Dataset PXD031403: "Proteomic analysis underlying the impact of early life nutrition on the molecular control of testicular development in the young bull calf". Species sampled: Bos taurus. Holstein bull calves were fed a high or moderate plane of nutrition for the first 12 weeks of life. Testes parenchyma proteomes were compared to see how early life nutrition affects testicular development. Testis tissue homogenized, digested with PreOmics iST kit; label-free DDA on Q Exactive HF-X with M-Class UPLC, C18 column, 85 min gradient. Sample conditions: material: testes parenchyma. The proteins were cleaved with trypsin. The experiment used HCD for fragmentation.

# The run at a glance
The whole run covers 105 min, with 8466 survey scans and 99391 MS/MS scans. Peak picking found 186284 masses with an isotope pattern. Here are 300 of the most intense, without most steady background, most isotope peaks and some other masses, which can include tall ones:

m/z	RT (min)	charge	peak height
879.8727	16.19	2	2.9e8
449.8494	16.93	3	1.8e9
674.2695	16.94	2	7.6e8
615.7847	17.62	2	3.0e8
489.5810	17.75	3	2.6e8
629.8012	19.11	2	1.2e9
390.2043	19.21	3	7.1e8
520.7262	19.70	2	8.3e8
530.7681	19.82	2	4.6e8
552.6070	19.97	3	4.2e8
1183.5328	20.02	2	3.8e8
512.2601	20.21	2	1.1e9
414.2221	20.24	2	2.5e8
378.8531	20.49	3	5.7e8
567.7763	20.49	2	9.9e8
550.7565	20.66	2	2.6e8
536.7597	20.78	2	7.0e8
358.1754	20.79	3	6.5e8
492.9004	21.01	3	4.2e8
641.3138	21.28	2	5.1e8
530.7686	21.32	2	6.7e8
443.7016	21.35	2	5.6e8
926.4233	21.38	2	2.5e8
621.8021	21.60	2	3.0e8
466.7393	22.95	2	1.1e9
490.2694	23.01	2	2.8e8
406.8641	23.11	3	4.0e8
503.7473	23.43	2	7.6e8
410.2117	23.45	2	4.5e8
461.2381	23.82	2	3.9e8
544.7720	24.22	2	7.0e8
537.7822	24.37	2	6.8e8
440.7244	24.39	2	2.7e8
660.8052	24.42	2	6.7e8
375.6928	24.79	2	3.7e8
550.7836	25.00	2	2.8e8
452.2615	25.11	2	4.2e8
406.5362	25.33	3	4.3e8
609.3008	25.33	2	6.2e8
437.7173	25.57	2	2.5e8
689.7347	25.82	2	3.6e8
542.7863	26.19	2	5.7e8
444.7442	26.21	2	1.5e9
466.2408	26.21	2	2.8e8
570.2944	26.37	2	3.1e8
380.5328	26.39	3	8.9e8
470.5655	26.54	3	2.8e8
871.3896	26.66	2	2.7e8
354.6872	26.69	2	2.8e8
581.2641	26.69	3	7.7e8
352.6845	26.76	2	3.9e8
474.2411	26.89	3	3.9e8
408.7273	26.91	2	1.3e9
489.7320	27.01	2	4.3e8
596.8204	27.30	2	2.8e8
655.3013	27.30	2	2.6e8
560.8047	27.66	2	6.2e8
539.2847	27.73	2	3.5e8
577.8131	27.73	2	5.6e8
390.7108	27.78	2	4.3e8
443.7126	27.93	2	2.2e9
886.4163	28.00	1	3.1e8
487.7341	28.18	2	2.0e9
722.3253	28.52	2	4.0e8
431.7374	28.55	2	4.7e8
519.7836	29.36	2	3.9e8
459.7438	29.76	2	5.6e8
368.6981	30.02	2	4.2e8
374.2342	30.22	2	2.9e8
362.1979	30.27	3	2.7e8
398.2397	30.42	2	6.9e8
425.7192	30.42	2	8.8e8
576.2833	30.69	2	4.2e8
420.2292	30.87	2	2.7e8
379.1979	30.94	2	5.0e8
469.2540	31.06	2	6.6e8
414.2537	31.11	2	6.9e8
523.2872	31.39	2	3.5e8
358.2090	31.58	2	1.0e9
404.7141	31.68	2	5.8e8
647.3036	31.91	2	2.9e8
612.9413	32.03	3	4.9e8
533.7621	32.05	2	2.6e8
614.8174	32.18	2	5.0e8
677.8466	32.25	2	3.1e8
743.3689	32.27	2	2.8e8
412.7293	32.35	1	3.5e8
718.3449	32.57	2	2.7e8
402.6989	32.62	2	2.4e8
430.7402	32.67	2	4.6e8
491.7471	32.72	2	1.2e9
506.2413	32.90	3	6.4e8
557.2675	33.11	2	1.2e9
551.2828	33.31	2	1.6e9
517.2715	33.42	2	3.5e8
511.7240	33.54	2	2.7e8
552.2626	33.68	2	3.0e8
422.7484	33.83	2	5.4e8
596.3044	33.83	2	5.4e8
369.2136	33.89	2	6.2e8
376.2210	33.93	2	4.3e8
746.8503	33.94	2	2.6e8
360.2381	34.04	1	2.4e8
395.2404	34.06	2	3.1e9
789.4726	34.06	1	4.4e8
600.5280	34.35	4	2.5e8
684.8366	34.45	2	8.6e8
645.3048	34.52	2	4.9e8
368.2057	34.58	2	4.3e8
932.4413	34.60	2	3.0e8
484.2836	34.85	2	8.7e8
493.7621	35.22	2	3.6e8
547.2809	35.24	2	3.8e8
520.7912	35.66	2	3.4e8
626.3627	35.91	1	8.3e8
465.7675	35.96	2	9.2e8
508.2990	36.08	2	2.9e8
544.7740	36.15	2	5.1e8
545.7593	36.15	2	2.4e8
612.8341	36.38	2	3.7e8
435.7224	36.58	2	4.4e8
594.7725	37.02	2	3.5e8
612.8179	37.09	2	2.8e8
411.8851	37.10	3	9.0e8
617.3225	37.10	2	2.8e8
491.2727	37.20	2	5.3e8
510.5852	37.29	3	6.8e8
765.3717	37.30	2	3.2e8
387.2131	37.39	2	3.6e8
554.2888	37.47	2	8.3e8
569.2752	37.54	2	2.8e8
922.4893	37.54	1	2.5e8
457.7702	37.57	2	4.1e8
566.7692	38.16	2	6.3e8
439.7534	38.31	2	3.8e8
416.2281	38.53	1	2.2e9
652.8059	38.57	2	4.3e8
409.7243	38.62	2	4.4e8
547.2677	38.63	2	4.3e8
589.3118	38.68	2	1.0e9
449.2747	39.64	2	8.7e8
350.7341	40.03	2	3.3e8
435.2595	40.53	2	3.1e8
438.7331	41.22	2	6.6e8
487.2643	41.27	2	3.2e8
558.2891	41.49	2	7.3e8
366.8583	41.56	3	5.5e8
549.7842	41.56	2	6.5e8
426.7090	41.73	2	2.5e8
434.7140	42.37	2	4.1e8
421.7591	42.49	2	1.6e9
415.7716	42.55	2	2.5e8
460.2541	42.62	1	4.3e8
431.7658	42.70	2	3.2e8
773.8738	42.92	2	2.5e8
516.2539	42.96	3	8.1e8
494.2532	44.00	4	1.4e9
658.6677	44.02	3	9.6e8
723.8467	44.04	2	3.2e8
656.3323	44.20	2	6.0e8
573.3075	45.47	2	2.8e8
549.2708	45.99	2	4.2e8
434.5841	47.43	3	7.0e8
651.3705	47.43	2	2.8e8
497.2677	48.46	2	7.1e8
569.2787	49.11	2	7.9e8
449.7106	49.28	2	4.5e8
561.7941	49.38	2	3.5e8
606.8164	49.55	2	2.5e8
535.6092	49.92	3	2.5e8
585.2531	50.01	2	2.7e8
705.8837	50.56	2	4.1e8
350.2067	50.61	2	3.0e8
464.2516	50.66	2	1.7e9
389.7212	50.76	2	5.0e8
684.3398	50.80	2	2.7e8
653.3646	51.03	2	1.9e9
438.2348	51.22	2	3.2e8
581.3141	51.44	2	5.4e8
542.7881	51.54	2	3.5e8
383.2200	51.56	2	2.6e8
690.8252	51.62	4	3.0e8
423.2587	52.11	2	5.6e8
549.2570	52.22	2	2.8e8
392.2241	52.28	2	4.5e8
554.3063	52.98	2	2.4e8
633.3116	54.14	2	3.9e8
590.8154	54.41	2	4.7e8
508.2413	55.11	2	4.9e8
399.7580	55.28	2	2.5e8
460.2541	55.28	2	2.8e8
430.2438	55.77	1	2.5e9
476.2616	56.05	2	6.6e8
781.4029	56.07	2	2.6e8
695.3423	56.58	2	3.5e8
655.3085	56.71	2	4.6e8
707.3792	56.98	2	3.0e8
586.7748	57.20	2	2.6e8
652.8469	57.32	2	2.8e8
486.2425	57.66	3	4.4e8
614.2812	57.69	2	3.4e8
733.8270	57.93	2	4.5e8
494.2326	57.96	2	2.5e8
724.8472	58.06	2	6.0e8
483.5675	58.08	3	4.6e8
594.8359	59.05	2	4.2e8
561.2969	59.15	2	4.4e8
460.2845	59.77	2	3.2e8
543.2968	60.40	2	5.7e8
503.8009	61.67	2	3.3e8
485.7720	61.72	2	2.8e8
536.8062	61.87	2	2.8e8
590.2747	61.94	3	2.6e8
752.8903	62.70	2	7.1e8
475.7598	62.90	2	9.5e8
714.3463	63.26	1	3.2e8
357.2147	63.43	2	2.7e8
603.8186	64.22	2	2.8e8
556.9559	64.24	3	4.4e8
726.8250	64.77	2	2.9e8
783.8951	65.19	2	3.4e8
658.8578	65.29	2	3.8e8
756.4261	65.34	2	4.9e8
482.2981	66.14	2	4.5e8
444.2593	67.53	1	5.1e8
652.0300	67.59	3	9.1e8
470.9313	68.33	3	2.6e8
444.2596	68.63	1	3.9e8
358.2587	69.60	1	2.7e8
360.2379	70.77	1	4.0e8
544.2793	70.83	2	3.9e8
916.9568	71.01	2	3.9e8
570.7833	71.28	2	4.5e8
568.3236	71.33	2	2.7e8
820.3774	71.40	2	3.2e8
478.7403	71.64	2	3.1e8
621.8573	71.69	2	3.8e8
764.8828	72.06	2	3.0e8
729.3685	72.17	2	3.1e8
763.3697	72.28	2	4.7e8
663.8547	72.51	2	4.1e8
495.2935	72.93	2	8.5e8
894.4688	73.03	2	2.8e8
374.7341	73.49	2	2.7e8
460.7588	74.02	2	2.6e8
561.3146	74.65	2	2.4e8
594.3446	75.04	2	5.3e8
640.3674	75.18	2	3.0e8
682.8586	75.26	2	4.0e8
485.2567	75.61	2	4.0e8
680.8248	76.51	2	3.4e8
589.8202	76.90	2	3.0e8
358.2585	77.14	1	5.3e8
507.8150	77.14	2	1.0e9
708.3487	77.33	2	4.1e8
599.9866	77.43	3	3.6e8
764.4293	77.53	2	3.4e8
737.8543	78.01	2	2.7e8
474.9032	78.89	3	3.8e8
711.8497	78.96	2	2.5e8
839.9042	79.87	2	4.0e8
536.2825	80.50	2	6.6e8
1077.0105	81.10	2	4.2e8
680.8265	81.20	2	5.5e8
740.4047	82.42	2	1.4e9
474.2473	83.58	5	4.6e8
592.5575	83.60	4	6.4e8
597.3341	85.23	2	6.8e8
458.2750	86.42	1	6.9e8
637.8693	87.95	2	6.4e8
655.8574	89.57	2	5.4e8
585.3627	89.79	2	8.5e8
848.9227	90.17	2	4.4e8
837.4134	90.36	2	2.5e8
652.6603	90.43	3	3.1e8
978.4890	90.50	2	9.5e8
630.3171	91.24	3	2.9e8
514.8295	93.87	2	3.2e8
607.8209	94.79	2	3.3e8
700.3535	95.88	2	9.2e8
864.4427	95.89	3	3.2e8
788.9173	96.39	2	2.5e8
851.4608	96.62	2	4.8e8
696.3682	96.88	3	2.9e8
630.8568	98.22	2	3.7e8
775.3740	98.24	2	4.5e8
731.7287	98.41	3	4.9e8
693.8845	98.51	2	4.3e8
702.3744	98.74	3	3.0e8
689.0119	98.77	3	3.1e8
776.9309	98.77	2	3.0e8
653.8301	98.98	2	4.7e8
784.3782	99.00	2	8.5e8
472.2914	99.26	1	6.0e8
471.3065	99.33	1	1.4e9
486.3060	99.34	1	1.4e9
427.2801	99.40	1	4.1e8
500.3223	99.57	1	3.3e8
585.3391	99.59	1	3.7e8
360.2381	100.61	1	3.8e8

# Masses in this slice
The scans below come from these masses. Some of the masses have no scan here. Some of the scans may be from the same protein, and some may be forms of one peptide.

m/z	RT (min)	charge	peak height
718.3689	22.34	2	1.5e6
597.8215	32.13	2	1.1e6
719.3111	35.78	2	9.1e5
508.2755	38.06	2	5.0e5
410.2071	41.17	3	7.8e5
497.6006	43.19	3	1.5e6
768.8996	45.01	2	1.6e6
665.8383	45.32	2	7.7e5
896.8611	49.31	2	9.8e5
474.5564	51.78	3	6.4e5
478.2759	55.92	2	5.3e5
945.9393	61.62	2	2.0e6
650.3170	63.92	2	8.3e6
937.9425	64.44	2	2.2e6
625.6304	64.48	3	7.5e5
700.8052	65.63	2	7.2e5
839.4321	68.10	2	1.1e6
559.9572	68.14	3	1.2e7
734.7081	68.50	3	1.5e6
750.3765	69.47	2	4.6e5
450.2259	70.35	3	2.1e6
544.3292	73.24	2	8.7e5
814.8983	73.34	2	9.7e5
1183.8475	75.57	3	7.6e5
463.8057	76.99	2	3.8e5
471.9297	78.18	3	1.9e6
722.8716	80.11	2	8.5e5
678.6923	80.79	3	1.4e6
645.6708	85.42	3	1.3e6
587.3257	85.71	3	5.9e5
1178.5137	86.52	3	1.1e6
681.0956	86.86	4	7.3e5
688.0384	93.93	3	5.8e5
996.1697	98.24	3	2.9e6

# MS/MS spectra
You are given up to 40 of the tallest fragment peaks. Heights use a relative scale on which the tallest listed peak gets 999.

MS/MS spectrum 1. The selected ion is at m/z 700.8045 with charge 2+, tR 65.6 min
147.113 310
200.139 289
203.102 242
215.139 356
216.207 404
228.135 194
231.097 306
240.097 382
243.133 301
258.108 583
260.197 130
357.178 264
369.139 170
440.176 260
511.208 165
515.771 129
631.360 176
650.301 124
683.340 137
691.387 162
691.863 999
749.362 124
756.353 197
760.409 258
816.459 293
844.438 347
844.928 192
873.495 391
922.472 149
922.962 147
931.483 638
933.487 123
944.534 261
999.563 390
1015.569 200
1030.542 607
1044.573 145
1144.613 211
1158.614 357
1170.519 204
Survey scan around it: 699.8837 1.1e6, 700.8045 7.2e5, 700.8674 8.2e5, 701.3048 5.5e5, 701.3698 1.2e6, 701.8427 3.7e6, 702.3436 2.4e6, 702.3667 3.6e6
Top hit: TEADMEEYVWK (confidence 60%)
Protein: Small ribosomal subunit protein mS35 (MRPS35, Q2YDF6), if the peptide is right
Fragment ions: 147.113 (y1); 203.102 (a2); 231.097 (b2); 1170.519 (y9)

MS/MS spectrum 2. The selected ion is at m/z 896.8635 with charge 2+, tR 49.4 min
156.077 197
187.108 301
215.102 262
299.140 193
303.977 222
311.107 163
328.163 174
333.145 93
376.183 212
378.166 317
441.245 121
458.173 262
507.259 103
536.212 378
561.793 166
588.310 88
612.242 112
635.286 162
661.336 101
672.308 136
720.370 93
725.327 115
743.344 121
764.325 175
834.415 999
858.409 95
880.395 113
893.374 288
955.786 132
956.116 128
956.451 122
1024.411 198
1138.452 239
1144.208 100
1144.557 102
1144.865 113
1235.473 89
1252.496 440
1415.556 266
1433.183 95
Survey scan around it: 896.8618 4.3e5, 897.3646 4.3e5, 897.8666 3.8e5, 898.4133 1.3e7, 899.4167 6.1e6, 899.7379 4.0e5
Top hit: DVYYNNMEEVC[+57.0215]GGDK (confidence 99%)
Protein: Atlastin GTPase 3 (ATL3, A0AAA9TZB6)
Fragment ions: 187.108 (a2); 215.102 (b2); 376.183 (y4); 378.166 (b3); 536.212 (y5); 635.286 (y6); 764.325 (y7); 893.374 (y8); 1024.411 (y9); 1138.452 (y10); 1235.473 (y11-NH3); 1252.496 (y11); 1415.556 (y12)

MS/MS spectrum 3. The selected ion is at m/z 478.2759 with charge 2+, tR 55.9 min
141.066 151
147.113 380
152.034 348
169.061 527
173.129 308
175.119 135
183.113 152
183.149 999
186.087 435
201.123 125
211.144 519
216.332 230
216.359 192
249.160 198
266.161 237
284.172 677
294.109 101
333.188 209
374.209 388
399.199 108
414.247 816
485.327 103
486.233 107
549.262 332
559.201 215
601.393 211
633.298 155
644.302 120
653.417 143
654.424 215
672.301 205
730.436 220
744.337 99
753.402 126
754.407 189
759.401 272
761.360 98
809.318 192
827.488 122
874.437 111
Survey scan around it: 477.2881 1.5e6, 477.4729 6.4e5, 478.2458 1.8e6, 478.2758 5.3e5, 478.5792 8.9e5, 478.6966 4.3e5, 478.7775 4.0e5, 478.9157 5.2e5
Top hit: AGPELELVK (confidence 98%)
Protein: Conserved oligomeric Golgi complex subunit 7 (COG7, A2VDR8)
Fragment ions: 147.113 (y1); 414.247 (y7²⁺); 601.393 (y5); 730.436 (y6); 827.488 (y7)

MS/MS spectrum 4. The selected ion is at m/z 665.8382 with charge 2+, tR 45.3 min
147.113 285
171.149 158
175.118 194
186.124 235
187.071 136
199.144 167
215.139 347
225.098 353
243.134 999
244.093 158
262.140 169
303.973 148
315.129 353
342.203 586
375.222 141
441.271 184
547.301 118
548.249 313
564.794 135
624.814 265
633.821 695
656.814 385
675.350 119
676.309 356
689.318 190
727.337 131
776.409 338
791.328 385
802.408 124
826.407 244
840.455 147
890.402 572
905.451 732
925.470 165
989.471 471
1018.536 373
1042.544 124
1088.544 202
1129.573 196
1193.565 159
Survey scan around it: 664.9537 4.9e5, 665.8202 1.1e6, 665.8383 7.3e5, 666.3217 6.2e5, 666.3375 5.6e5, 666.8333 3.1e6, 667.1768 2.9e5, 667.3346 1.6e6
Top hit: LEVVVDQPM[+15.9949]ER (confidence 99%)
Protein: Steroidogenic acute regulatory protein, mitochondrial (STAR, Q28918)
Fragment ions: 175.118 (y1); 215.139 (a2); 243.134 (b2); 342.203 (b3); 441.271 (b4); 548.249 (y4); 676.309 (y5); 727.337 (y6-CH4SO); 791.328 (y6); 826.407 (y7-CH4SO); 890.402 (y7); 925.470 (y8-CH4SO); 989.471 (y8); 1088.544 (y9)
Further peaks fit a co-eluting peptide: ADQIETQQLMR/2 at m/z 666.83, with 187.071 (b2); 315.129 (b3); 547.301 (y4); 776.409 (y6); 905.451 (y7); 1018.536 (y8)

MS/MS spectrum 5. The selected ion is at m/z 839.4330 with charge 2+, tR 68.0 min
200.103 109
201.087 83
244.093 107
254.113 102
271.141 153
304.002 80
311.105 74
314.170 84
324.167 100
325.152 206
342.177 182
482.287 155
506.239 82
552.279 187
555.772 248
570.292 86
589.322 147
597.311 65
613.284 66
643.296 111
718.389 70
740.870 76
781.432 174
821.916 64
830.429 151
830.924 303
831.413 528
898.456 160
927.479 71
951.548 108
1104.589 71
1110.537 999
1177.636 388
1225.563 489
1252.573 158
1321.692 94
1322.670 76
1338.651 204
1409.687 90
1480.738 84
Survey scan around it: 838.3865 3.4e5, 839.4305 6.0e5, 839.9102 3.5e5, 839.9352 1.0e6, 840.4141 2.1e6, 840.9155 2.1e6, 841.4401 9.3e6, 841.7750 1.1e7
Top hit: QDLGSPEGIALDHLGR (confidence 90%)
Protein: Nidogen-1 (NID1, A6QNS6)
Fragment ions: 244.093 (b2); 482.287 (y4); 589.322 (y11²⁺); 597.311 (y5); 781.432 (y7); 830.429 (precursor-H2O²⁺); 830.924 (precursor-NH3²⁺); 951.548 (y9); 1177.636 (y11); 1321.692 (y13)

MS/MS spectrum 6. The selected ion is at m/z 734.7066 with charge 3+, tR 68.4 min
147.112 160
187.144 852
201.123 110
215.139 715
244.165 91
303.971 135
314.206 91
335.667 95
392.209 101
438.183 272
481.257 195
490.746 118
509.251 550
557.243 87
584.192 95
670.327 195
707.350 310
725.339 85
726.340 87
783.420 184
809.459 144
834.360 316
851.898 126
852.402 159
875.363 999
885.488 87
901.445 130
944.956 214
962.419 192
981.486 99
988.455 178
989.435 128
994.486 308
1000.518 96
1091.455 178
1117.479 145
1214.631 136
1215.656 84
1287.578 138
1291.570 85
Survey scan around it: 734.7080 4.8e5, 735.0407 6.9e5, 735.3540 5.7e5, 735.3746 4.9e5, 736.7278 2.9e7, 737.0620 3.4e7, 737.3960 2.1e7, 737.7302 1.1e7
Top hit: TLVSVTK[+57.0215]EGLELPEDEEEK (confidence 70%)
Protein: Heat shock protein HSP 90-alpha (HSP90AA1, Q76LV2), if the peptide is right
Fragment ions: 147.112 (y1); 187.144 (a2); 201.123 (int. VT); 215.139 (b2); 314.206 (b3); 438.183 (y7²⁺); 851.898 (y14²⁺); 852.402 (y14²⁺+i); 875.363 (y7); 901.445 (y15²⁺); 944.956 (y16²⁺); 988.455 (y8); 994.486 (y17²⁺); 1117.479 (y9); 1287.578 (y11)

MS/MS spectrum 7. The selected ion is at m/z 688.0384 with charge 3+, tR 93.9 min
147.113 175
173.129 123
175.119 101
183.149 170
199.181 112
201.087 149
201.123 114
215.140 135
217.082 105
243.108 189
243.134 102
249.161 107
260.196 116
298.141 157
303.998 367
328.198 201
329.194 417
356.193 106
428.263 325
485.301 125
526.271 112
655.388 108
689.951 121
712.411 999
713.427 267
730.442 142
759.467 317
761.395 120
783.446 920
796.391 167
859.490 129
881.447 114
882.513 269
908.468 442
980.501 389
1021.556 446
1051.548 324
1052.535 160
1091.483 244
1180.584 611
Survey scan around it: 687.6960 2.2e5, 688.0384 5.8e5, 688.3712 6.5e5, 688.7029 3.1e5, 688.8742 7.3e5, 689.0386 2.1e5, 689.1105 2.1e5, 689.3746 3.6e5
Top hit: DTVITHELAAEVAGNLVGPR (confidence 99%)
Protein: Steroidogenic acute regulatory protein, mitochondrial (STAR, Q28918)
Fragment ions: 173.129 (int. TV-CO); 175.119 (y1); 201.087 (int. AE); 201.123 (int. TV); 215.140 (int. IT); 217.082 (b2); 243.108 (int. AGN); 243.134 (int. EL); 298.141 (b3-H2O); 328.198 (y6²⁺); 329.194 (y3); 356.193 (int. AGNL); 428.263 (y4); 526.271 (b10²⁺); 655.388 (y6); 712.411 (y7); 783.446 (y8); 796.391 (b7); 882.513 (y9); 980.501 (b9); 1051.548 (b10); 1180.584 (b11)

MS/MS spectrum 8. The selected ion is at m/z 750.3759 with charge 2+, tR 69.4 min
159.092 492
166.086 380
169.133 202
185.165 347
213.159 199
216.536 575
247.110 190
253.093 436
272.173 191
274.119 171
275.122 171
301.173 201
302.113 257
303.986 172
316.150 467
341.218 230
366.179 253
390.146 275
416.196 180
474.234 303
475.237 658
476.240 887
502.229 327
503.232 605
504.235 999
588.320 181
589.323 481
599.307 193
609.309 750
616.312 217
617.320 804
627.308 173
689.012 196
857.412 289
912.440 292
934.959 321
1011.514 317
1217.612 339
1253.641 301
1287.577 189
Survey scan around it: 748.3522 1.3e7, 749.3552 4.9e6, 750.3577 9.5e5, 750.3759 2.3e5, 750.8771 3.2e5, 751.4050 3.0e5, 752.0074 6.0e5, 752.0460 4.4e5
Top hit: VM[+15.9949]ELVDAVYGPYK (confidence 55%)
Protein: Conserved oligomeric Golgi complex subunit 7 (COG7, A2VDR8), if the peptide is right
Fragment ions: 247.110 (b2); 627.308 (y5); 912.440 (y8); 1011.514 (y9); 1253.641 (y11)

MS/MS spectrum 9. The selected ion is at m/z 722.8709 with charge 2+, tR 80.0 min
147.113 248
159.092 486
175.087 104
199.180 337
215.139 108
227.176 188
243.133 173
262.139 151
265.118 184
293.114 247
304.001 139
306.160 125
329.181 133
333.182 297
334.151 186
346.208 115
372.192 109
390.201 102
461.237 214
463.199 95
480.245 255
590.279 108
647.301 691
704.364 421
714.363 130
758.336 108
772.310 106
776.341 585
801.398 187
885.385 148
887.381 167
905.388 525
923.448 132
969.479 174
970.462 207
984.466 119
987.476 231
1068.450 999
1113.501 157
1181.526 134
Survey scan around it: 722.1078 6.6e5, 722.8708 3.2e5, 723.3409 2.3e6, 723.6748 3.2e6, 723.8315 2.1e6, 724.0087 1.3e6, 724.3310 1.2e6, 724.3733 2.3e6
Top hit: C[+57.0215]PNLDLIETEIK (confidence 60%) / QSKERSPEIQDK (confidence 10%)
The evidence is split between these peptides.
Protein: RAB3 GTPase activating non-catalytic protein subunit 2 (RAB3GAP2, A0AAA9T768), if the peptide is right
Fragment ions under the best match: 147.113 (y1); 714.363 (precursor-NH3²⁺)
Further peaks fit a co-eluting peptide: LLTETENWLYEEGEDQAK/3 at m/z 723.34, with 227.176 (b2); 346.208 (y3); 461.237 (y4); 590.279 (y5); 647.301 (y6); 776.341 (y7); 801.398 (b7); 905.388 (y8); 987.476 (b8); 1068.450 (y9); 1181.526 (y10)

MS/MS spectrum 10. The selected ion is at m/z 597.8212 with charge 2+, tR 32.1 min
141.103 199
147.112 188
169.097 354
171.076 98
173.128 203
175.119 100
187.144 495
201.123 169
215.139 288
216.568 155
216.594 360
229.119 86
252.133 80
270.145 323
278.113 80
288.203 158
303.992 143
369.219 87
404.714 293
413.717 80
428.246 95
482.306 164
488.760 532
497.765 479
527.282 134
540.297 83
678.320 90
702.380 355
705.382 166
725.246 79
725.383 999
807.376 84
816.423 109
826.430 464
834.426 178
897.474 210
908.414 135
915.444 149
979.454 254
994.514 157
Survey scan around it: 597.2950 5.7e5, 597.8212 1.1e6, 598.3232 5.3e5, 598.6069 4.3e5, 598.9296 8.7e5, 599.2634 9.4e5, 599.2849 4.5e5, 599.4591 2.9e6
Top hit: LSPATPTPEGPK (confidence 99%)
Protein: Zinc finger protein 687 (ZNF687, A0AAA9TCS3)
Fragment ions: 141.103 (int. PA-CO); 147.112 (y1); 169.097 (int. PA); 173.128 (a2); 201.123 (b2); 252.133 (int. PAT-H2O); 270.145 (int. PAT); 369.219 (b4); 404.714 (y8-H2O²⁺); 413.717 (y8²⁺); 488.760 (y10-H2O²⁺); 497.765 (y10²⁺); 527.282 (y5); 725.383 (y7); 826.430 (y8); 897.474 (y9); 994.514 (y10)

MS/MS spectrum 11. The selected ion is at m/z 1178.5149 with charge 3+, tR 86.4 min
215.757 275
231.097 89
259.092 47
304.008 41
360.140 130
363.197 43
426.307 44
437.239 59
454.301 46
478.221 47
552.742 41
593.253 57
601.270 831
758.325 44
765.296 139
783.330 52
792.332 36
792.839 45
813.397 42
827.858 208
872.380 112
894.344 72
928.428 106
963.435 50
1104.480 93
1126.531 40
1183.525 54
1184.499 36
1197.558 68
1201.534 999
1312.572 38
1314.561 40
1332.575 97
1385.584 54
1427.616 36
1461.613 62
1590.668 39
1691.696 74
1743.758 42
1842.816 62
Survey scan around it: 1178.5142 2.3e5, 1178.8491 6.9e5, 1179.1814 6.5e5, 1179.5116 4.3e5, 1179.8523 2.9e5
Top hit: LGLGIDEDDPTADDSSAAVTEEMPPLEGDDDTSR (confidence 99%)
Protein: Heat shock protein HSP 90-alpha (HSP90AA1, Q76LV2)
Fragment ions: 231.097 (int. TE); 259.092 (int. EE); 360.140 (int. TEE); 363.197 (y3); 426.307 (a5); 437.239 (int. PPLE); 454.301 (b5); 478.221 (y4); 552.742 (y10²⁺); 593.253 (y5); 601.270 (y11²⁺); 765.296 (y7); 813.397 (b8); 894.344 (y8); 928.428 (b9); 1104.480 (y10); 1126.531 (b11); 1183.525 (y11-H2O); 1184.499 (y11-NH3); 1197.558 (b12); 1201.534 (y11); 1312.572 (b13); 1314.561 (y12-H2O); 1332.575 (y12); 1427.616 (b14); 1461.613 (y13); 1590.668 (y14); 1691.696 (y15); 1743.758 (b18); 1842.816 (b19)

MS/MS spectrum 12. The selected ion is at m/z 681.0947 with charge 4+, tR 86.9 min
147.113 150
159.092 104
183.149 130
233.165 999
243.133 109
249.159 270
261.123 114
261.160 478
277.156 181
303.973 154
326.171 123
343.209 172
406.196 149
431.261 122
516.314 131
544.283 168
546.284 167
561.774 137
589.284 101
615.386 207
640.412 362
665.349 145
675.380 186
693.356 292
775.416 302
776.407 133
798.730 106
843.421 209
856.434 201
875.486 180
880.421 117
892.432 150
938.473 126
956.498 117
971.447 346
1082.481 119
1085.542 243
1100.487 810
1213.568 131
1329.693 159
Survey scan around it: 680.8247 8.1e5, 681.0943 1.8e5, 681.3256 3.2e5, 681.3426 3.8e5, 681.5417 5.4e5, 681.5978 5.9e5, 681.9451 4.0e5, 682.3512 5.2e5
Top hit: KHGLEVIYM[+15.9949]IEPIDEYC[+57.0215]VQQLK (confidence 90%)
Protein: Heat shock protein HSP 90-alpha (HSP90AA1, Q76LV2)
Fragment ions: 147.113 (y1); 516.314 (y4); 544.283 (b9²⁺); 615.386 (y5); 665.349 (b11²⁺); 775.416 (y6); 938.473 (y7); 1329.693 (b11)
Further peaks fit a co-eluting peptide: FLEDYFDGNLK/2 at m/z 680.82, with 261.160 (b2); 431.261 (y4); 693.356 (y6); 971.447 (y8); 1100.487 (y9); 1213.568 (y10)

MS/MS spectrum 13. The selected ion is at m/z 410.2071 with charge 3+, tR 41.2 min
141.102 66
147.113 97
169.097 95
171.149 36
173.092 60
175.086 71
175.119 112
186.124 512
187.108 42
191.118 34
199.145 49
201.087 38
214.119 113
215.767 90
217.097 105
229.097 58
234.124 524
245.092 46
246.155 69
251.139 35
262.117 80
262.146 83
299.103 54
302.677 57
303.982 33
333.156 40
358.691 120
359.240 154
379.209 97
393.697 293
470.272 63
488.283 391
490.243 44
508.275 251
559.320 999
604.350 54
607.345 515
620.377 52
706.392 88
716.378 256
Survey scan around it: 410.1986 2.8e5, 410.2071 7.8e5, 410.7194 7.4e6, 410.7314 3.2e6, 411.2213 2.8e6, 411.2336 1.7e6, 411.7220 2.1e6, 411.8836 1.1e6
Top hit: EHQINVEGFR (confidence 60%)
Protein: Interferon induced protein 35 (IFI35, F6PSX0), if the peptide is right
Fragment ions: 175.119 (y1); 379.209 (y3); 490.243 (b4-H2O)
Further peaks fit a co-eluting peptide: NFAELAR/2 at m/z 410.72, with 246.155 (y2); 262.117 (b2); 333.156 (b3); 359.240 (y3); 488.283 (y4); 559.320 (y5); 706.392 (y6)

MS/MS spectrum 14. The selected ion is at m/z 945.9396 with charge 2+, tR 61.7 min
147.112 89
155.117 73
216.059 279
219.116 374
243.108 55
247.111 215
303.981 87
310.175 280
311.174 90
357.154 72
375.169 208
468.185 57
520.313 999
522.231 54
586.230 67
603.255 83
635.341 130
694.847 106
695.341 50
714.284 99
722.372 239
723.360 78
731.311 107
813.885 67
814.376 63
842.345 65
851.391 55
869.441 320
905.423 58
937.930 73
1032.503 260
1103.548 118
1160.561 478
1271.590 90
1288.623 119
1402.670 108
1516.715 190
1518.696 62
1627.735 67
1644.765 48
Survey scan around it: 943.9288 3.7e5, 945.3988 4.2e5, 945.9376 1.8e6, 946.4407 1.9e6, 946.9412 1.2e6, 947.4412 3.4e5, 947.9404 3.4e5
Top hit: M[+15.9949]VQNNQGAYFSDPIYK (confidence 99%)
Protein: GTPase, IMAP family member 7 (GIMAP7, Q2KJJ4)
Fragment ions: 147.112 (y1); 219.116 (a2); 243.108 (int. QN); 247.111 (b2); 310.175 (y2); 311.174 (b3-CH4SO); 357.154 (int. QNN); 375.169 (b3); 520.313 (y4); 586.230 (b5-NH3); 603.255 (b5); 635.341 (y5); 714.284 (b6-NH3); 722.372 (y6); 731.311 (b6); 813.885 (y14-H2O²⁺); 814.376 (y14-NH3²⁺); 842.345 (b8-NH3); 869.441 (y7); 1032.503 (y8); 1103.548 (y9); 1160.561 (y10); 1271.590 (y11-NH3); 1288.623 (y11); 1402.670 (y12); 1516.715 (y13); 1627.735 (y14-NH3); 1644.765 (y14)

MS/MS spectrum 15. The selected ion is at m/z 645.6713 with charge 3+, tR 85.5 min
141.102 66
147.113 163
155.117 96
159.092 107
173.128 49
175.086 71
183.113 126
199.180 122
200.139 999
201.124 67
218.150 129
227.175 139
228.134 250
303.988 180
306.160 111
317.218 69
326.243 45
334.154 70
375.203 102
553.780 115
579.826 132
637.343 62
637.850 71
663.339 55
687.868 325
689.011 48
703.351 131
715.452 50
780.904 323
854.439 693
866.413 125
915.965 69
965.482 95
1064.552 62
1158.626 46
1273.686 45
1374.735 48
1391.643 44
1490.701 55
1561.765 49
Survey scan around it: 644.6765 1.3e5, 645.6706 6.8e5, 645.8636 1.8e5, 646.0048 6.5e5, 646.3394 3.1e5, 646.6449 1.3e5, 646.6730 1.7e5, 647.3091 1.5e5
Top hit: NIFWTDSQLDRIEVAK (confidence 99%)
Protein: Nidogen-1 (NID1, A6QNS6)
Fragment ions: 147.113 (y1); 159.092 (imm W); 200.139 (a2); 201.124 (y2-NH3); 218.150 (y2); 228.134 (b2); 306.160 (int. FW-CO); 317.218 (y3); 334.154 (int. FW); 375.203 (b3); 579.826 (y10²⁺); 637.343 (y11²⁺); 637.850 (y11²⁺+i); 687.868 (y12²⁺); 715.452 (y6); 780.904 (y13²⁺); 854.439 (y14²⁺); 1273.686 (y11); 1374.735 (y12)

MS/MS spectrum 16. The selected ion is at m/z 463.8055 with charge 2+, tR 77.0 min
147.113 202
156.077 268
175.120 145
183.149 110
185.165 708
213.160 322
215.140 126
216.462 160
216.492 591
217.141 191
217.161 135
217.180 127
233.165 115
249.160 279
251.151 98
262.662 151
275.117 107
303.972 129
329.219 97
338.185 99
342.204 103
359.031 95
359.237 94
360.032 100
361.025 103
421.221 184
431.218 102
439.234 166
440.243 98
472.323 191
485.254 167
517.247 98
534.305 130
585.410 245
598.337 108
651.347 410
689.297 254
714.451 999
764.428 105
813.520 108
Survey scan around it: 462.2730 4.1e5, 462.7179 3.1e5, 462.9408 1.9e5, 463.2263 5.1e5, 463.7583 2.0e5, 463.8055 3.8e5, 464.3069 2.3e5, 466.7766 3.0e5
Top hit: LVELLIAR (confidence 50%) / IVELLLAR (confidence 50%)
Mass alone cannot separate the I and L versions.
Protein: Receptor-interacting serine/threonine-protein kinase 4 (RIPK4, A6QLV0)
Fragment ions under the best match: 175.120 (y1); 185.165 (a2); 213.160 (b2); 342.204 (b3); 359.237 (y3); 472.323 (y4); 585.410 (y5); 714.451 (y6); 813.520 (y7)

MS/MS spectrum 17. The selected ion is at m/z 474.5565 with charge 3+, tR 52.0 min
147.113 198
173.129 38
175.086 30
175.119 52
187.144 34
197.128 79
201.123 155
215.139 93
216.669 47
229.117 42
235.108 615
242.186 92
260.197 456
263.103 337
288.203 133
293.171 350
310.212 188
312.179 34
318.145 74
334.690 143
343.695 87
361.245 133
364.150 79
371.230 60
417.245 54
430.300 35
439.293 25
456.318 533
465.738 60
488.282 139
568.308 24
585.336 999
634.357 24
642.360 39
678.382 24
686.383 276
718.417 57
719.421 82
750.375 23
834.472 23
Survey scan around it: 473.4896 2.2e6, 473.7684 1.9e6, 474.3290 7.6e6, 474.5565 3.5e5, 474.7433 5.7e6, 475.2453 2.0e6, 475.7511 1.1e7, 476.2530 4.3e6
Top hit: not identified

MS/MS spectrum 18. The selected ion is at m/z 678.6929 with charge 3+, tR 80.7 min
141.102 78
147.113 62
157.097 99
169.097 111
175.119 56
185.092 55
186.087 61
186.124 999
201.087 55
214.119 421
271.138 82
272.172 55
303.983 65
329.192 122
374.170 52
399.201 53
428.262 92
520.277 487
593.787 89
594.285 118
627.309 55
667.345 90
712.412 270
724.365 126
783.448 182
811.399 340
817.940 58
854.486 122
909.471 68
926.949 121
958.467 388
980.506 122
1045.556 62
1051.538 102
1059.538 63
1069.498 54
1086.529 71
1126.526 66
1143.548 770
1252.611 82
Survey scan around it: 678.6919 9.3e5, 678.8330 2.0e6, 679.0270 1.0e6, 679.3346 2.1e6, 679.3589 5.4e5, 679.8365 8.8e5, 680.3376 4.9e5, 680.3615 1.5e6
Top hit: DTVITHELAAEAAGNLVGPR (confidence 99%)
Protein: a variant or close relative of Steroidogenic acute regulatory protein, mitochondrial (STAR, Q28918)
Fragment ions: 175.119 (y1); 272.172 (y2); 329.192 (y3); 428.262 (y4); 667.345 (b6); 712.412 (y7); 783.448 (y8); 854.486 (y9); 909.471 (b8); 980.506 (b9); 1051.538 (b10)
Further peaks fit a co-eluting peptide: NVGQFSGFPFEK/2 at m/z 678.83, with 147.113 (y1); 214.119 (b2); 271.138 (b3); 399.201 (b4); 520.277 (y4); 724.365 (y6); 811.399 (y7); 958.467 (y8); 1086.529 (y9); 1143.548 (y10)

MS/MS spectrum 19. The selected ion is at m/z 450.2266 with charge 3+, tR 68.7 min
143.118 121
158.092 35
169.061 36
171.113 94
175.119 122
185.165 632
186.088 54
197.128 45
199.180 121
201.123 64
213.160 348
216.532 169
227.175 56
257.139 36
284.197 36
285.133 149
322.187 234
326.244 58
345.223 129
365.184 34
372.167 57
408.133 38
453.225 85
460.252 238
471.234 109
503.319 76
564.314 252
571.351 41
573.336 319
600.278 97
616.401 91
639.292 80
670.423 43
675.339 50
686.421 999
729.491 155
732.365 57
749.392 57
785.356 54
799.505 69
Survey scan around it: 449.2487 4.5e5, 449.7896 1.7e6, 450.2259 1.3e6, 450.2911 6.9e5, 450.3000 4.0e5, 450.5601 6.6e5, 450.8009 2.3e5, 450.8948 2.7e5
Top hit: HFSVEGQLEFR (confidence 99%)
Protein: Heat shock protein HSP 90-alpha (HSP90AA1, Q76LV2) (or a close relative)
Fragment ions: 158.092 (y1-NH3); 175.119 (y1); 257.139 (a2); 285.133 (b2); 322.187 (y2); 372.167 (b3); 453.225 (b4-H2O); 471.234 (b4); 564.314 (y4); 600.278 (b5); 639.292 (b6-H2O); 675.339 (y5-NH3); 732.365 (y6-NH3); 749.392 (y6); 785.356 (b7)

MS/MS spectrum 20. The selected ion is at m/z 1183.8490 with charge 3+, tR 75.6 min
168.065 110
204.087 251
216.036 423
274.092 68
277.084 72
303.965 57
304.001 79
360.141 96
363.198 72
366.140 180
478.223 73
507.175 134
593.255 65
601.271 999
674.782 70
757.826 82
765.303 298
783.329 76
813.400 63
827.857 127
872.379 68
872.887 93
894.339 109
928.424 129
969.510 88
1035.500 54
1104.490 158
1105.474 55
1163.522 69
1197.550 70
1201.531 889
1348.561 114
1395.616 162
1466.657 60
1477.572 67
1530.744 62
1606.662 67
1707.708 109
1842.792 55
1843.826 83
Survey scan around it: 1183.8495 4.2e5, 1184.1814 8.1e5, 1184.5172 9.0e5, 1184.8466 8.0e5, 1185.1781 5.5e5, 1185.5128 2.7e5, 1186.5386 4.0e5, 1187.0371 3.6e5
Against scan 11, the neutral mass is about 16.00 Da heavier. Recurring here: scan 11's y3, y4, y5, y7, y8, y10, y11 and y11²⁺. Shifted by that mass: that scan's y12 to 1348.561, y14 to 1606.662, y15 to 1707.708.
Top hit: LGLGIDEDDPTADDSSAAVTEEM[+15.9949]PPLEGDDDTSR (confidence 90%)
Protein: Heat shock protein HSP 90-alpha (HSP90AA1, Q76LV2)
Fragment ions: 277.084 (int. EM[+15.9949]); 360.141 (int. TEE); 363.198 (y3); 478.223 (y4); 507.175 (int. TEEM[+15.9949]); 593.255 (y5); 601.271 (y11²⁺); 674.782 (y12²⁺); 765.303 (y7); 813.400 (b8); 894.339 (y8); 928.424 (b9); 1104.490 (y10); 1197.550 (b12); 1201.531 (y11); 1348.561 (y12); 1606.662 (y14); 1707.708 (y15); 1842.792 (b19)

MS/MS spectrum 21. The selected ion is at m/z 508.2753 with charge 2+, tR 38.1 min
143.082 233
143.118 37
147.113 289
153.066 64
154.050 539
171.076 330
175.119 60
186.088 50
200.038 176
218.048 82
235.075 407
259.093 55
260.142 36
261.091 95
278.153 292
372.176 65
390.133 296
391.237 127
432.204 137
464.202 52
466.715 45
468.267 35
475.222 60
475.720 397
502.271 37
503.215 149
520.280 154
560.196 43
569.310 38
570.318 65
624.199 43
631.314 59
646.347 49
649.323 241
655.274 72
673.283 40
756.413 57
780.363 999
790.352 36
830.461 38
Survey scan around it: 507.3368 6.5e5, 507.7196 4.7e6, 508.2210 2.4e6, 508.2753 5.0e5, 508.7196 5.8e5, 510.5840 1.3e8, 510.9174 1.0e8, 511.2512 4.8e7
Top hit: ANALEEQLK (confidence 60%)
Protein: Rab11 family-interacting protein 3 (RAB11FIP3, A0A3Q1LHY8), if the peptide is right
Fragment ions: 147.113 (y1); 186.088 (b2); 646.347 (y5); 830.461 (y7)
Further peaks fit a co-eluting peptide: SM[+15.9949]MEEIMK/2 at m/z 507.72, with 235.075 (b2); 278.153 (y2); 391.237 (y3); 520.280 (y4); 624.199 (b5); 649.323 (y5); 780.363 (y6)

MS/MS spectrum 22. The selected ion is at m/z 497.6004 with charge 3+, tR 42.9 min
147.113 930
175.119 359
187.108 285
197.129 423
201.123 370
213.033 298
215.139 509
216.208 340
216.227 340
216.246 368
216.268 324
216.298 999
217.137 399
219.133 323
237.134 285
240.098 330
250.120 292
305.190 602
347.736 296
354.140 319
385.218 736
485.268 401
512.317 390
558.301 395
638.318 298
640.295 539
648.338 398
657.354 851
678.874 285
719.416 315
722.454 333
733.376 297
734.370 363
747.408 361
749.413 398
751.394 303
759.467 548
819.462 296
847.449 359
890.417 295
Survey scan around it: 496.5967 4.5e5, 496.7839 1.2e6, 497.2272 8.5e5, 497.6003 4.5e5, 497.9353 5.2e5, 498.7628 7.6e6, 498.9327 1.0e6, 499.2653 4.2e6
Top hit: IERLPLEGSTM[+15.9949]TK (confidence 90%)
Protein: Nidogen-1 (NID1, A6QNS6)
Fragment ions: 147.113 (y1); 215.139 (a2); 305.190 (b5²⁺); 512.317 (b4); 640.295 (y6); 722.454 (b6)

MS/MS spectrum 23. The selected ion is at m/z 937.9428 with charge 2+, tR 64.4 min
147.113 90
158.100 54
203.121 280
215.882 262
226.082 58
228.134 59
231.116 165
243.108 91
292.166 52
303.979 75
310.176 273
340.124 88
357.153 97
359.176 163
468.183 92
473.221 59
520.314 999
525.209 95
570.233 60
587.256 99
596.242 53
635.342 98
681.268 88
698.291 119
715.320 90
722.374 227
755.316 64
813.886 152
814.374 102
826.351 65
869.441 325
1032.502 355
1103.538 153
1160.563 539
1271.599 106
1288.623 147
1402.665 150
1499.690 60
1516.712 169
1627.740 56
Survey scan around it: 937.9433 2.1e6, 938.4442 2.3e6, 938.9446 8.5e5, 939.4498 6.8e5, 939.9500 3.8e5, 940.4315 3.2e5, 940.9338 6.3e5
Compared with scan 14, this peptide measures about 15.99 Da lighter. Shared peaks include scan 14's y6, y7, y8, y9, y10, y11, y12 and y13. Moved by the same mass: that scan's b2 to 231.116, b3 to 359.176, b5 to 587.256, b6 to 715.320.
Top hit: MVQNNQGAYFSDPIYK (confidence 99%)
Protein: GTPase, IMAP family member 7 (GIMAP7, Q2KJJ4)
Fragment ions: 147.113 (y1); 203.121 (a2); 228.134 (int. VQ); 231.116 (b2); 243.108 (int. QN); 292.166 (y2-H2O); 310.176 (y2); 357.153 (int. QNN); 359.176 (b3); 473.221 (b4); 520.314 (y4); 570.233 (b5-NH3); 587.256 (b5); 635.342 (y5); 698.291 (b6-NH3); 715.320 (b6); 722.374 (y6); 755.316 (b7-NH3); 813.886 (y14-H2O²⁺); 814.374 (y14-NH3²⁺); 826.351 (b8-NH3); 869.441 (y7); 1032.502 (y8); 1103.538 (y9); 1160.563 (y10); 1271.599 (y11-NH3); 1288.623 (y11); 1402.665 (y12); 1499.690 (y13-NH3); 1516.712 (y13); 1627.740 (y14-NH3)

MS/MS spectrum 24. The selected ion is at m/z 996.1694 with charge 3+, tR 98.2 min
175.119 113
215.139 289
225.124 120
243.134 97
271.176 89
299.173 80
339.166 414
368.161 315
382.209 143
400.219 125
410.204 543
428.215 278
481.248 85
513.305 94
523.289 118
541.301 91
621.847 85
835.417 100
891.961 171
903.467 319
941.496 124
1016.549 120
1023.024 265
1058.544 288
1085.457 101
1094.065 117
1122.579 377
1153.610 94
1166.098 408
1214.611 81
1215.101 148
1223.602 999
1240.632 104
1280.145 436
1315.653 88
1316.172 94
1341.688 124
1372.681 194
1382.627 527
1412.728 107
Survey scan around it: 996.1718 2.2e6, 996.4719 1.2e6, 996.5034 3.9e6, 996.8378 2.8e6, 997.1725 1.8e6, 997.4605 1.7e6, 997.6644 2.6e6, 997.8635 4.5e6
Top hit: ELGGAIDSGAAYVLEQATSHIGNSTQAAVR (confidence 99%)
Protein: Atlastin GTPase 3 (ATL3, A0AAA9TZB6)
Fragment ions: 175.119 (y1); 215.139 (a2); 225.124 (b2-H2O); 243.134 (b2); 299.173 (int. LGGA); 339.166 (b4-H2O); 400.219 (a5); 410.204 (b5-H2O); 428.215 (b5); 513.305 (a6); 523.289 (b6-H2O); 541.301 (b6); 835.417 (y16²⁺); 891.961 (y17²⁺); 903.467 (y9); 941.496 (y18²⁺); 1016.549 (y10); 1023.024 (y19²⁺); 1058.544 (y20²⁺); 1094.065 (y21²⁺); 1122.579 (y22²⁺); 1153.610 (y11); 1166.098 (y23²⁺); 1214.611 (y24-H2O²⁺); 1215.101 (y24-NH3²⁺); 1223.602 (y24²⁺); 1240.632 (y12); 1280.145 (y25²⁺); 1315.653 (y26²⁺); 1341.688 (y13); 1372.681 (y28²⁺); 1412.728 (y14)
Further peaks fit a co-eluting peptide: GYFIQPTVFSDVTDDMR/2 at m/z 995.97, with 368.161 (b3); 481.248 (b4); 1085.457 (y9); 1382.627 (y12)

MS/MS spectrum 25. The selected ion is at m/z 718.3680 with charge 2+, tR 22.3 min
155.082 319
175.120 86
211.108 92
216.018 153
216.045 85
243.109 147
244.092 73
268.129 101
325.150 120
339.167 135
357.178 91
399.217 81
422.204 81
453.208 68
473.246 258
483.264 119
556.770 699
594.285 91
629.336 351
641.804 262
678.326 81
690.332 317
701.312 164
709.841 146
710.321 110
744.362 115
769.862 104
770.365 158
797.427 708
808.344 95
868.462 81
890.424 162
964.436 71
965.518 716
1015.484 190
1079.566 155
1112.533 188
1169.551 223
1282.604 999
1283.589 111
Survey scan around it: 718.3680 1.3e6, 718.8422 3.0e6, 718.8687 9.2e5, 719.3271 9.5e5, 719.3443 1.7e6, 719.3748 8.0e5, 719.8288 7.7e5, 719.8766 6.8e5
Top hit: EVQNPAPTQRPAQ (confidence 90%)
Protein: Large ribosomal subunit protein mL43 (MRPL43, Q95KE5)
Fragment ions: 211.108 (b2-H2O); 339.167 (b3-H2O); 357.178 (b3); 399.217 (y7²⁺); 453.208 (b4-H2O); 483.264 (y9²⁺); 797.427 (y7); 868.462 (y8); 965.518 (y9); 1079.566 (y10)

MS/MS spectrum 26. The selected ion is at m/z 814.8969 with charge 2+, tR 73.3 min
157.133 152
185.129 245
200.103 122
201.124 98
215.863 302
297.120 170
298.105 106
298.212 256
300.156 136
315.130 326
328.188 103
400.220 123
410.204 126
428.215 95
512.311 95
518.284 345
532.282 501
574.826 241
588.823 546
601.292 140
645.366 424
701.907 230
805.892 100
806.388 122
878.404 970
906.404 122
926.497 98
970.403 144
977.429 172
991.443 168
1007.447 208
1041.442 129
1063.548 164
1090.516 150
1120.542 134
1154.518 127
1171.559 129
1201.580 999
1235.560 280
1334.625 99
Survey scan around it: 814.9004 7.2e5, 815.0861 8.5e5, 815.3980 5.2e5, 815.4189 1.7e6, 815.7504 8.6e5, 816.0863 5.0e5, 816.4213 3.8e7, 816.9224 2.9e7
Top hit: QADIPINGWAVEC[+57.0215]R (confidence 90%)
Protein: Propionyl-CoA carboxylase alpha chain, mitochondrial (PCCA, A0A3Q1LYL5)
Fragment ions: 200.103 (b2); 297.120 (b3-H2O); 298.105 (b3-NH3); 300.156 (int. ADI); 315.130 (b3); 400.220 (a4); 410.204 (b4-H2O); 428.215 (b4); 601.292 (y10²⁺); 805.892 (precursor-H2O²⁺); 806.388 (precursor-NH3²⁺); 991.443 (y8); 1201.580 (y10)

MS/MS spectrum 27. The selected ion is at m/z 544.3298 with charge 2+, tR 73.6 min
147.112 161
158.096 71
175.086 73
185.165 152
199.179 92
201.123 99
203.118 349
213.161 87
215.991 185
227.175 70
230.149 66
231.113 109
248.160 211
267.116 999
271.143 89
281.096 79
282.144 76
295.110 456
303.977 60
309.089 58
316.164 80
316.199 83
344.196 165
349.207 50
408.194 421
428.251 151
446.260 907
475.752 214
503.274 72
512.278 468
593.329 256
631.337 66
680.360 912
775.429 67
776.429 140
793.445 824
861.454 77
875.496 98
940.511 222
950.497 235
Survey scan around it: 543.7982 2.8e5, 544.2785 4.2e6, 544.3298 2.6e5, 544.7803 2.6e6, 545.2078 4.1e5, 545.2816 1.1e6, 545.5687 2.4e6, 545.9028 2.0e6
Top hit: VLVSGFPAGLK (confidence 90%)
Protein: Interferon induced protein 35 (IFI35, F6PSX0)
Fragment ions: 147.112 (y1); 185.165 (a2); 213.161 (b2); 776.429 (y8); 875.496 (y9)
Further peaks fit a co-eluting peptide: M[+15.9949]FLSFPTTK/2 at m/z 544.28, with 248.160 (y2); 295.110 (b2); 349.207 (y3); 408.194 (b3); 446.260 (y4); 593.329 (y5); 680.360 (y6); 793.445 (y7); 940.511 (y8)

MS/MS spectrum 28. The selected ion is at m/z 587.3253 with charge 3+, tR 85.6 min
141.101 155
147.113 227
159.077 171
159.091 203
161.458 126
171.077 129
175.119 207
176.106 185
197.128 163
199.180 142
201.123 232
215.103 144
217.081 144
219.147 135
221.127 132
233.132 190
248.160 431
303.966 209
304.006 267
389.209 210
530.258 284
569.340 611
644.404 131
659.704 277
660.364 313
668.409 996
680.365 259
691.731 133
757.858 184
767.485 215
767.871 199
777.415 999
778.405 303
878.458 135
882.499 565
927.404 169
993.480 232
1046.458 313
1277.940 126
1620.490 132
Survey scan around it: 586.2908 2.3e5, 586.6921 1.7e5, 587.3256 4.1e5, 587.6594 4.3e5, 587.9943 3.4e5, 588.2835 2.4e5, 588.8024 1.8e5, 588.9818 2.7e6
Top hit: GRELLVVDTPGLFDTK (confidence 99%)
Protein: GTPase, IMAP family member 7 (GIMAP7, Q2KJJ4)
Fragment ions: 147.113 (y1); 215.103 (int. VD); 217.081 (int. DT); 248.160 (y2); 389.209 (y7²⁺); 530.258 (int. PGLFD); 569.340 (b5); 668.409 (b6); 680.365 (y6); 767.485 (b7); 777.415 (y7); 878.458 (y8); 882.499 (b8); 993.480 (y9)

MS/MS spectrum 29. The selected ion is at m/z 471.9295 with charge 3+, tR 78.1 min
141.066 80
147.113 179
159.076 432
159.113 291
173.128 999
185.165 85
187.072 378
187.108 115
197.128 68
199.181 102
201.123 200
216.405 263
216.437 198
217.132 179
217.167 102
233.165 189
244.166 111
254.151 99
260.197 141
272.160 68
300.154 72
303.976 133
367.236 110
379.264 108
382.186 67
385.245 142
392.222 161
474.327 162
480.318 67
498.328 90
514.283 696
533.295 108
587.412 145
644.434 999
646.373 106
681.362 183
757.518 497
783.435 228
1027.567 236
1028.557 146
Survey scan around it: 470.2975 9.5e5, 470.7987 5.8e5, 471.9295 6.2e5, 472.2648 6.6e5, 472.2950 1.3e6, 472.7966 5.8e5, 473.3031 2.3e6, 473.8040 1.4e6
Top hit: TVSVPFHLALSDK (confidence 99%)
Protein: RAB3 GTPase activating non-catalytic protein subunit 2 (RAB3GAP2, A0AAA9T768)
Fragment ions: 147.113 (y1); 173.128 (a2); 201.123 (b2); 254.151 (int. ALS-H2O); 272.160 (int. ALS); 382.186 (int. PFH); 385.245 (int. LALS); 392.222 (y7²⁺); 514.283 (y9²⁺); 533.295 (y5); 646.373 (y6); 783.435 (y7); 1027.567 (y9)
Further peaks fit a co-eluting peptide: DALGITLIK/2 at m/z 472.29, with 187.072 (b2); 260.197 (y2); 300.154 (b3); 474.327 (y4); 587.412 (y5); 644.434 (y6); 757.518 (y7)

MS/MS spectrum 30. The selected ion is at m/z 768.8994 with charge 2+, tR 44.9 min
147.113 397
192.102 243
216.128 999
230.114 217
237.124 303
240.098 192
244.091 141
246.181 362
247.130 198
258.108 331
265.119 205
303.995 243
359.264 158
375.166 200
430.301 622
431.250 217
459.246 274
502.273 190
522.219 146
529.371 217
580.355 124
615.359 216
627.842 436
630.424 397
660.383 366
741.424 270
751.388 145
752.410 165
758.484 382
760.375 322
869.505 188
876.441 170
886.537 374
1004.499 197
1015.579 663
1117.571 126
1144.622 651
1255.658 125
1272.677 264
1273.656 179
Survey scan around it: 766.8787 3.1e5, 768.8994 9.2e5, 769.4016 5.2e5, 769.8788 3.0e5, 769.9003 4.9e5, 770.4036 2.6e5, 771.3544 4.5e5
Top hit: YTQEEQQTVALVK (confidence 99%)
Protein: GTPase, IMAP family member 7 (GIMAP7, Q2KJJ4)
Fragment ions: 147.113 (y1); 230.114 (int. TQ); 237.124 (a2); 240.098 (int. QE-H2O); 246.181 (y2); 258.108 (int. QE); 265.119 (b2); 359.264 (y3); 375.166 (b3-H2O); 430.301 (y4); 522.219 (b4); 529.371 (y5); 627.842 (y11-H2O²⁺); 630.424 (y6); 758.484 (y7); 869.505 (y8-NH3); 886.537 (y8); 1015.579 (y9); 1144.622 (y10); 1255.658 (y11-NH3); 1272.677 (y11)

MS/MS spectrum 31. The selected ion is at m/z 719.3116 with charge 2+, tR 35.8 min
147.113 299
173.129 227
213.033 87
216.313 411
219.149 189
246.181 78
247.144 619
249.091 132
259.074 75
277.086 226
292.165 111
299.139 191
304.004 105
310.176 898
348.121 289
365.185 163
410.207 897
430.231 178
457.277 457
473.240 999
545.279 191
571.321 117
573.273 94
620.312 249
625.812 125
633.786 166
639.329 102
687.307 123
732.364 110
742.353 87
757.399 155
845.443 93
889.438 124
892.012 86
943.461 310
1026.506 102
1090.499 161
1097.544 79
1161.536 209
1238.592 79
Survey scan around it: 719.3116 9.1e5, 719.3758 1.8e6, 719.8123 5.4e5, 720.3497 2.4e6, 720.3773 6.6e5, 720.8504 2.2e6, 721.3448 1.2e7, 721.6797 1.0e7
Top hit: M[+15.9949]EAM[+15.9949]GEWNPNVK (confidence 99%)
Protein: Steroidogenic acute regulatory protein, mitochondrial (STAR, Q28918)
Fragment ions: 147.113 (y1); 246.181 (y2); 249.091 (a2); 259.074 (b2-H2O); 277.086 (b2); 348.121 (b3); 457.277 (y4); 571.321 (y5); 687.307 (precursor-CH4SO²⁺); 757.399 (y6); 943.461 (y8); 1026.506 (y9-CH4SO); 1090.499 (y9); 1097.544 (y10-CH4SO); 1161.536 (y10)

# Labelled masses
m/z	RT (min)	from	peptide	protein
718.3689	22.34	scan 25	EVQNPAPTQRPAQ	MRPL43
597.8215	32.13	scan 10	LSPATPTPEGPK	ZNF687
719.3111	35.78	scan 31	M[+15.9949]EAM[+15.9949]GEWNPNVK	STAR
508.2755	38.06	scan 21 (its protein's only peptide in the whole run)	ANALEEQLK (uncertain)	RAB11FIP3, if the peptide is right (rests on one peptide)
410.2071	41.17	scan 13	EHQINVEGFR (uncertain)	IFI35, if the peptide is right
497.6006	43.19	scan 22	IERLPLEGSTM[+15.9949]TK	NID1
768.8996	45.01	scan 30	YTQEEQQTVALVK	GIMAP7
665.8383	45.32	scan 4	LEVVVDQPM[+15.9949]ER	STAR
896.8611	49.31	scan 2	DVYYNNMEEVC[+57.0215]GGDK	ATL3
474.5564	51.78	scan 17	unknown	-
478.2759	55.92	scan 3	AGPELELVK	COG7
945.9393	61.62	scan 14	M[+15.9949]VQNNQGAYFSDPIYK	GIMAP7
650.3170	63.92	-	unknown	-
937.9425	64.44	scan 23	MVQNNQGAYFSDPIYK	GIMAP7
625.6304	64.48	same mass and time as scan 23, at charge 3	MVQNNQGAYFSDPIYK	GIMAP7
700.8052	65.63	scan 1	TEADMEEYVWK (uncertain)	MRPS35, if the peptide is right
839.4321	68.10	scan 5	QDLGSPEGIALDHLGR	NID1
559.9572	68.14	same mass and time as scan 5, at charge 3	QDLGSPEGIALDHLGR	NID1
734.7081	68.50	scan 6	TLVSVTK[+57.0215]EGLELPEDEEEK (uncertain)	HSP90AA1, if the peptide is right
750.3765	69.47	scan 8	VM[+15.9949]ELVDAVYGPYK (uncertain)	COG7, if the peptide is right
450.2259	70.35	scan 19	HFSVEGQLEFR	HSP90AA1 (or a close relative)
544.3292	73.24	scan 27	VLVSGFPAGLK	IFI35
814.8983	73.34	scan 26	QADIPINGWAVEC[+57.0215]R	PCCA
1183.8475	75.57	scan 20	LGLGIDEDDPTADDSSAAVTEEM[+15.9949]PPLEGDDDTSR	HSP90AA1
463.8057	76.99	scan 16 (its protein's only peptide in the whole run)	LVELLIAR (I or L uncertain)	RIPK4 (rests on one peptide)
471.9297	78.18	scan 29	TVSVPFHLALSDK	RAB3GAP2
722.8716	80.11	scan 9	C[+57.0215]PNLDLIETEIK (uncertain)	RAB3GAP2, if the peptide is right
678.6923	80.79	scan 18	DTVITHELAAEAAGNLVGPR	a variant or close relative of STAR
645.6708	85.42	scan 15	NIFWTDSQLDRIEVAK	NID1
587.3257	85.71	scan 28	GRELLVVDTPGLFDTK	GIMAP7
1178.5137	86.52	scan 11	LGLGIDEDDPTADDSSAAVTEEMPPLEGDDDTSR	HSP90AA1
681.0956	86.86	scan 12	KHGLEVIYM[+15.9949]IEPIDEYC[+57.0215]VQQLK	HSP90AA1
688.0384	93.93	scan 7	DTVITHELAAEVAGNLVGPR	STAR
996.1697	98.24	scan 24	ELGGAIDSGAAYVLEQATSHIGNSTQAAVR	ATL3

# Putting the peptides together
- Scans 2 and 24: 2 peptides of Atlastin GTPase 3 (ATL3, A0AAA9TZB6). These scans cover residues 442-456 and 579-608 of its 622 residues.
- Scans 4, 7, 18 and 31: 4 peptides of Steroidogenic acute regulatory protein, mitochondrial (STAR, Q28918) or of its close relatives.
- Scans 5, 15 and 22: 3 peptides of Nidogen-1 (NID1, A6QNS6). These scans cover residues 948-960 and 1012-1043 of its 1241 residues.
- Scans 11, 12, 19 and 20: 3 peptides of Heat shock protein HSP 90-alpha (HSP90AA1, Q76LV2). These scans cover residues 329-339, 514-535 and 695-728 of its 733 residues. 1 of the peptides could also come from a close relative. Scan 6 may belong here too.
- Scans 14, 23, 28 and 30: 3 peptides of GTPase, IMAP family member 7 (GIMAP7, Q2KJJ4). These scans cover residues 56-71, 104-116 and 192-207 of its 293 residues.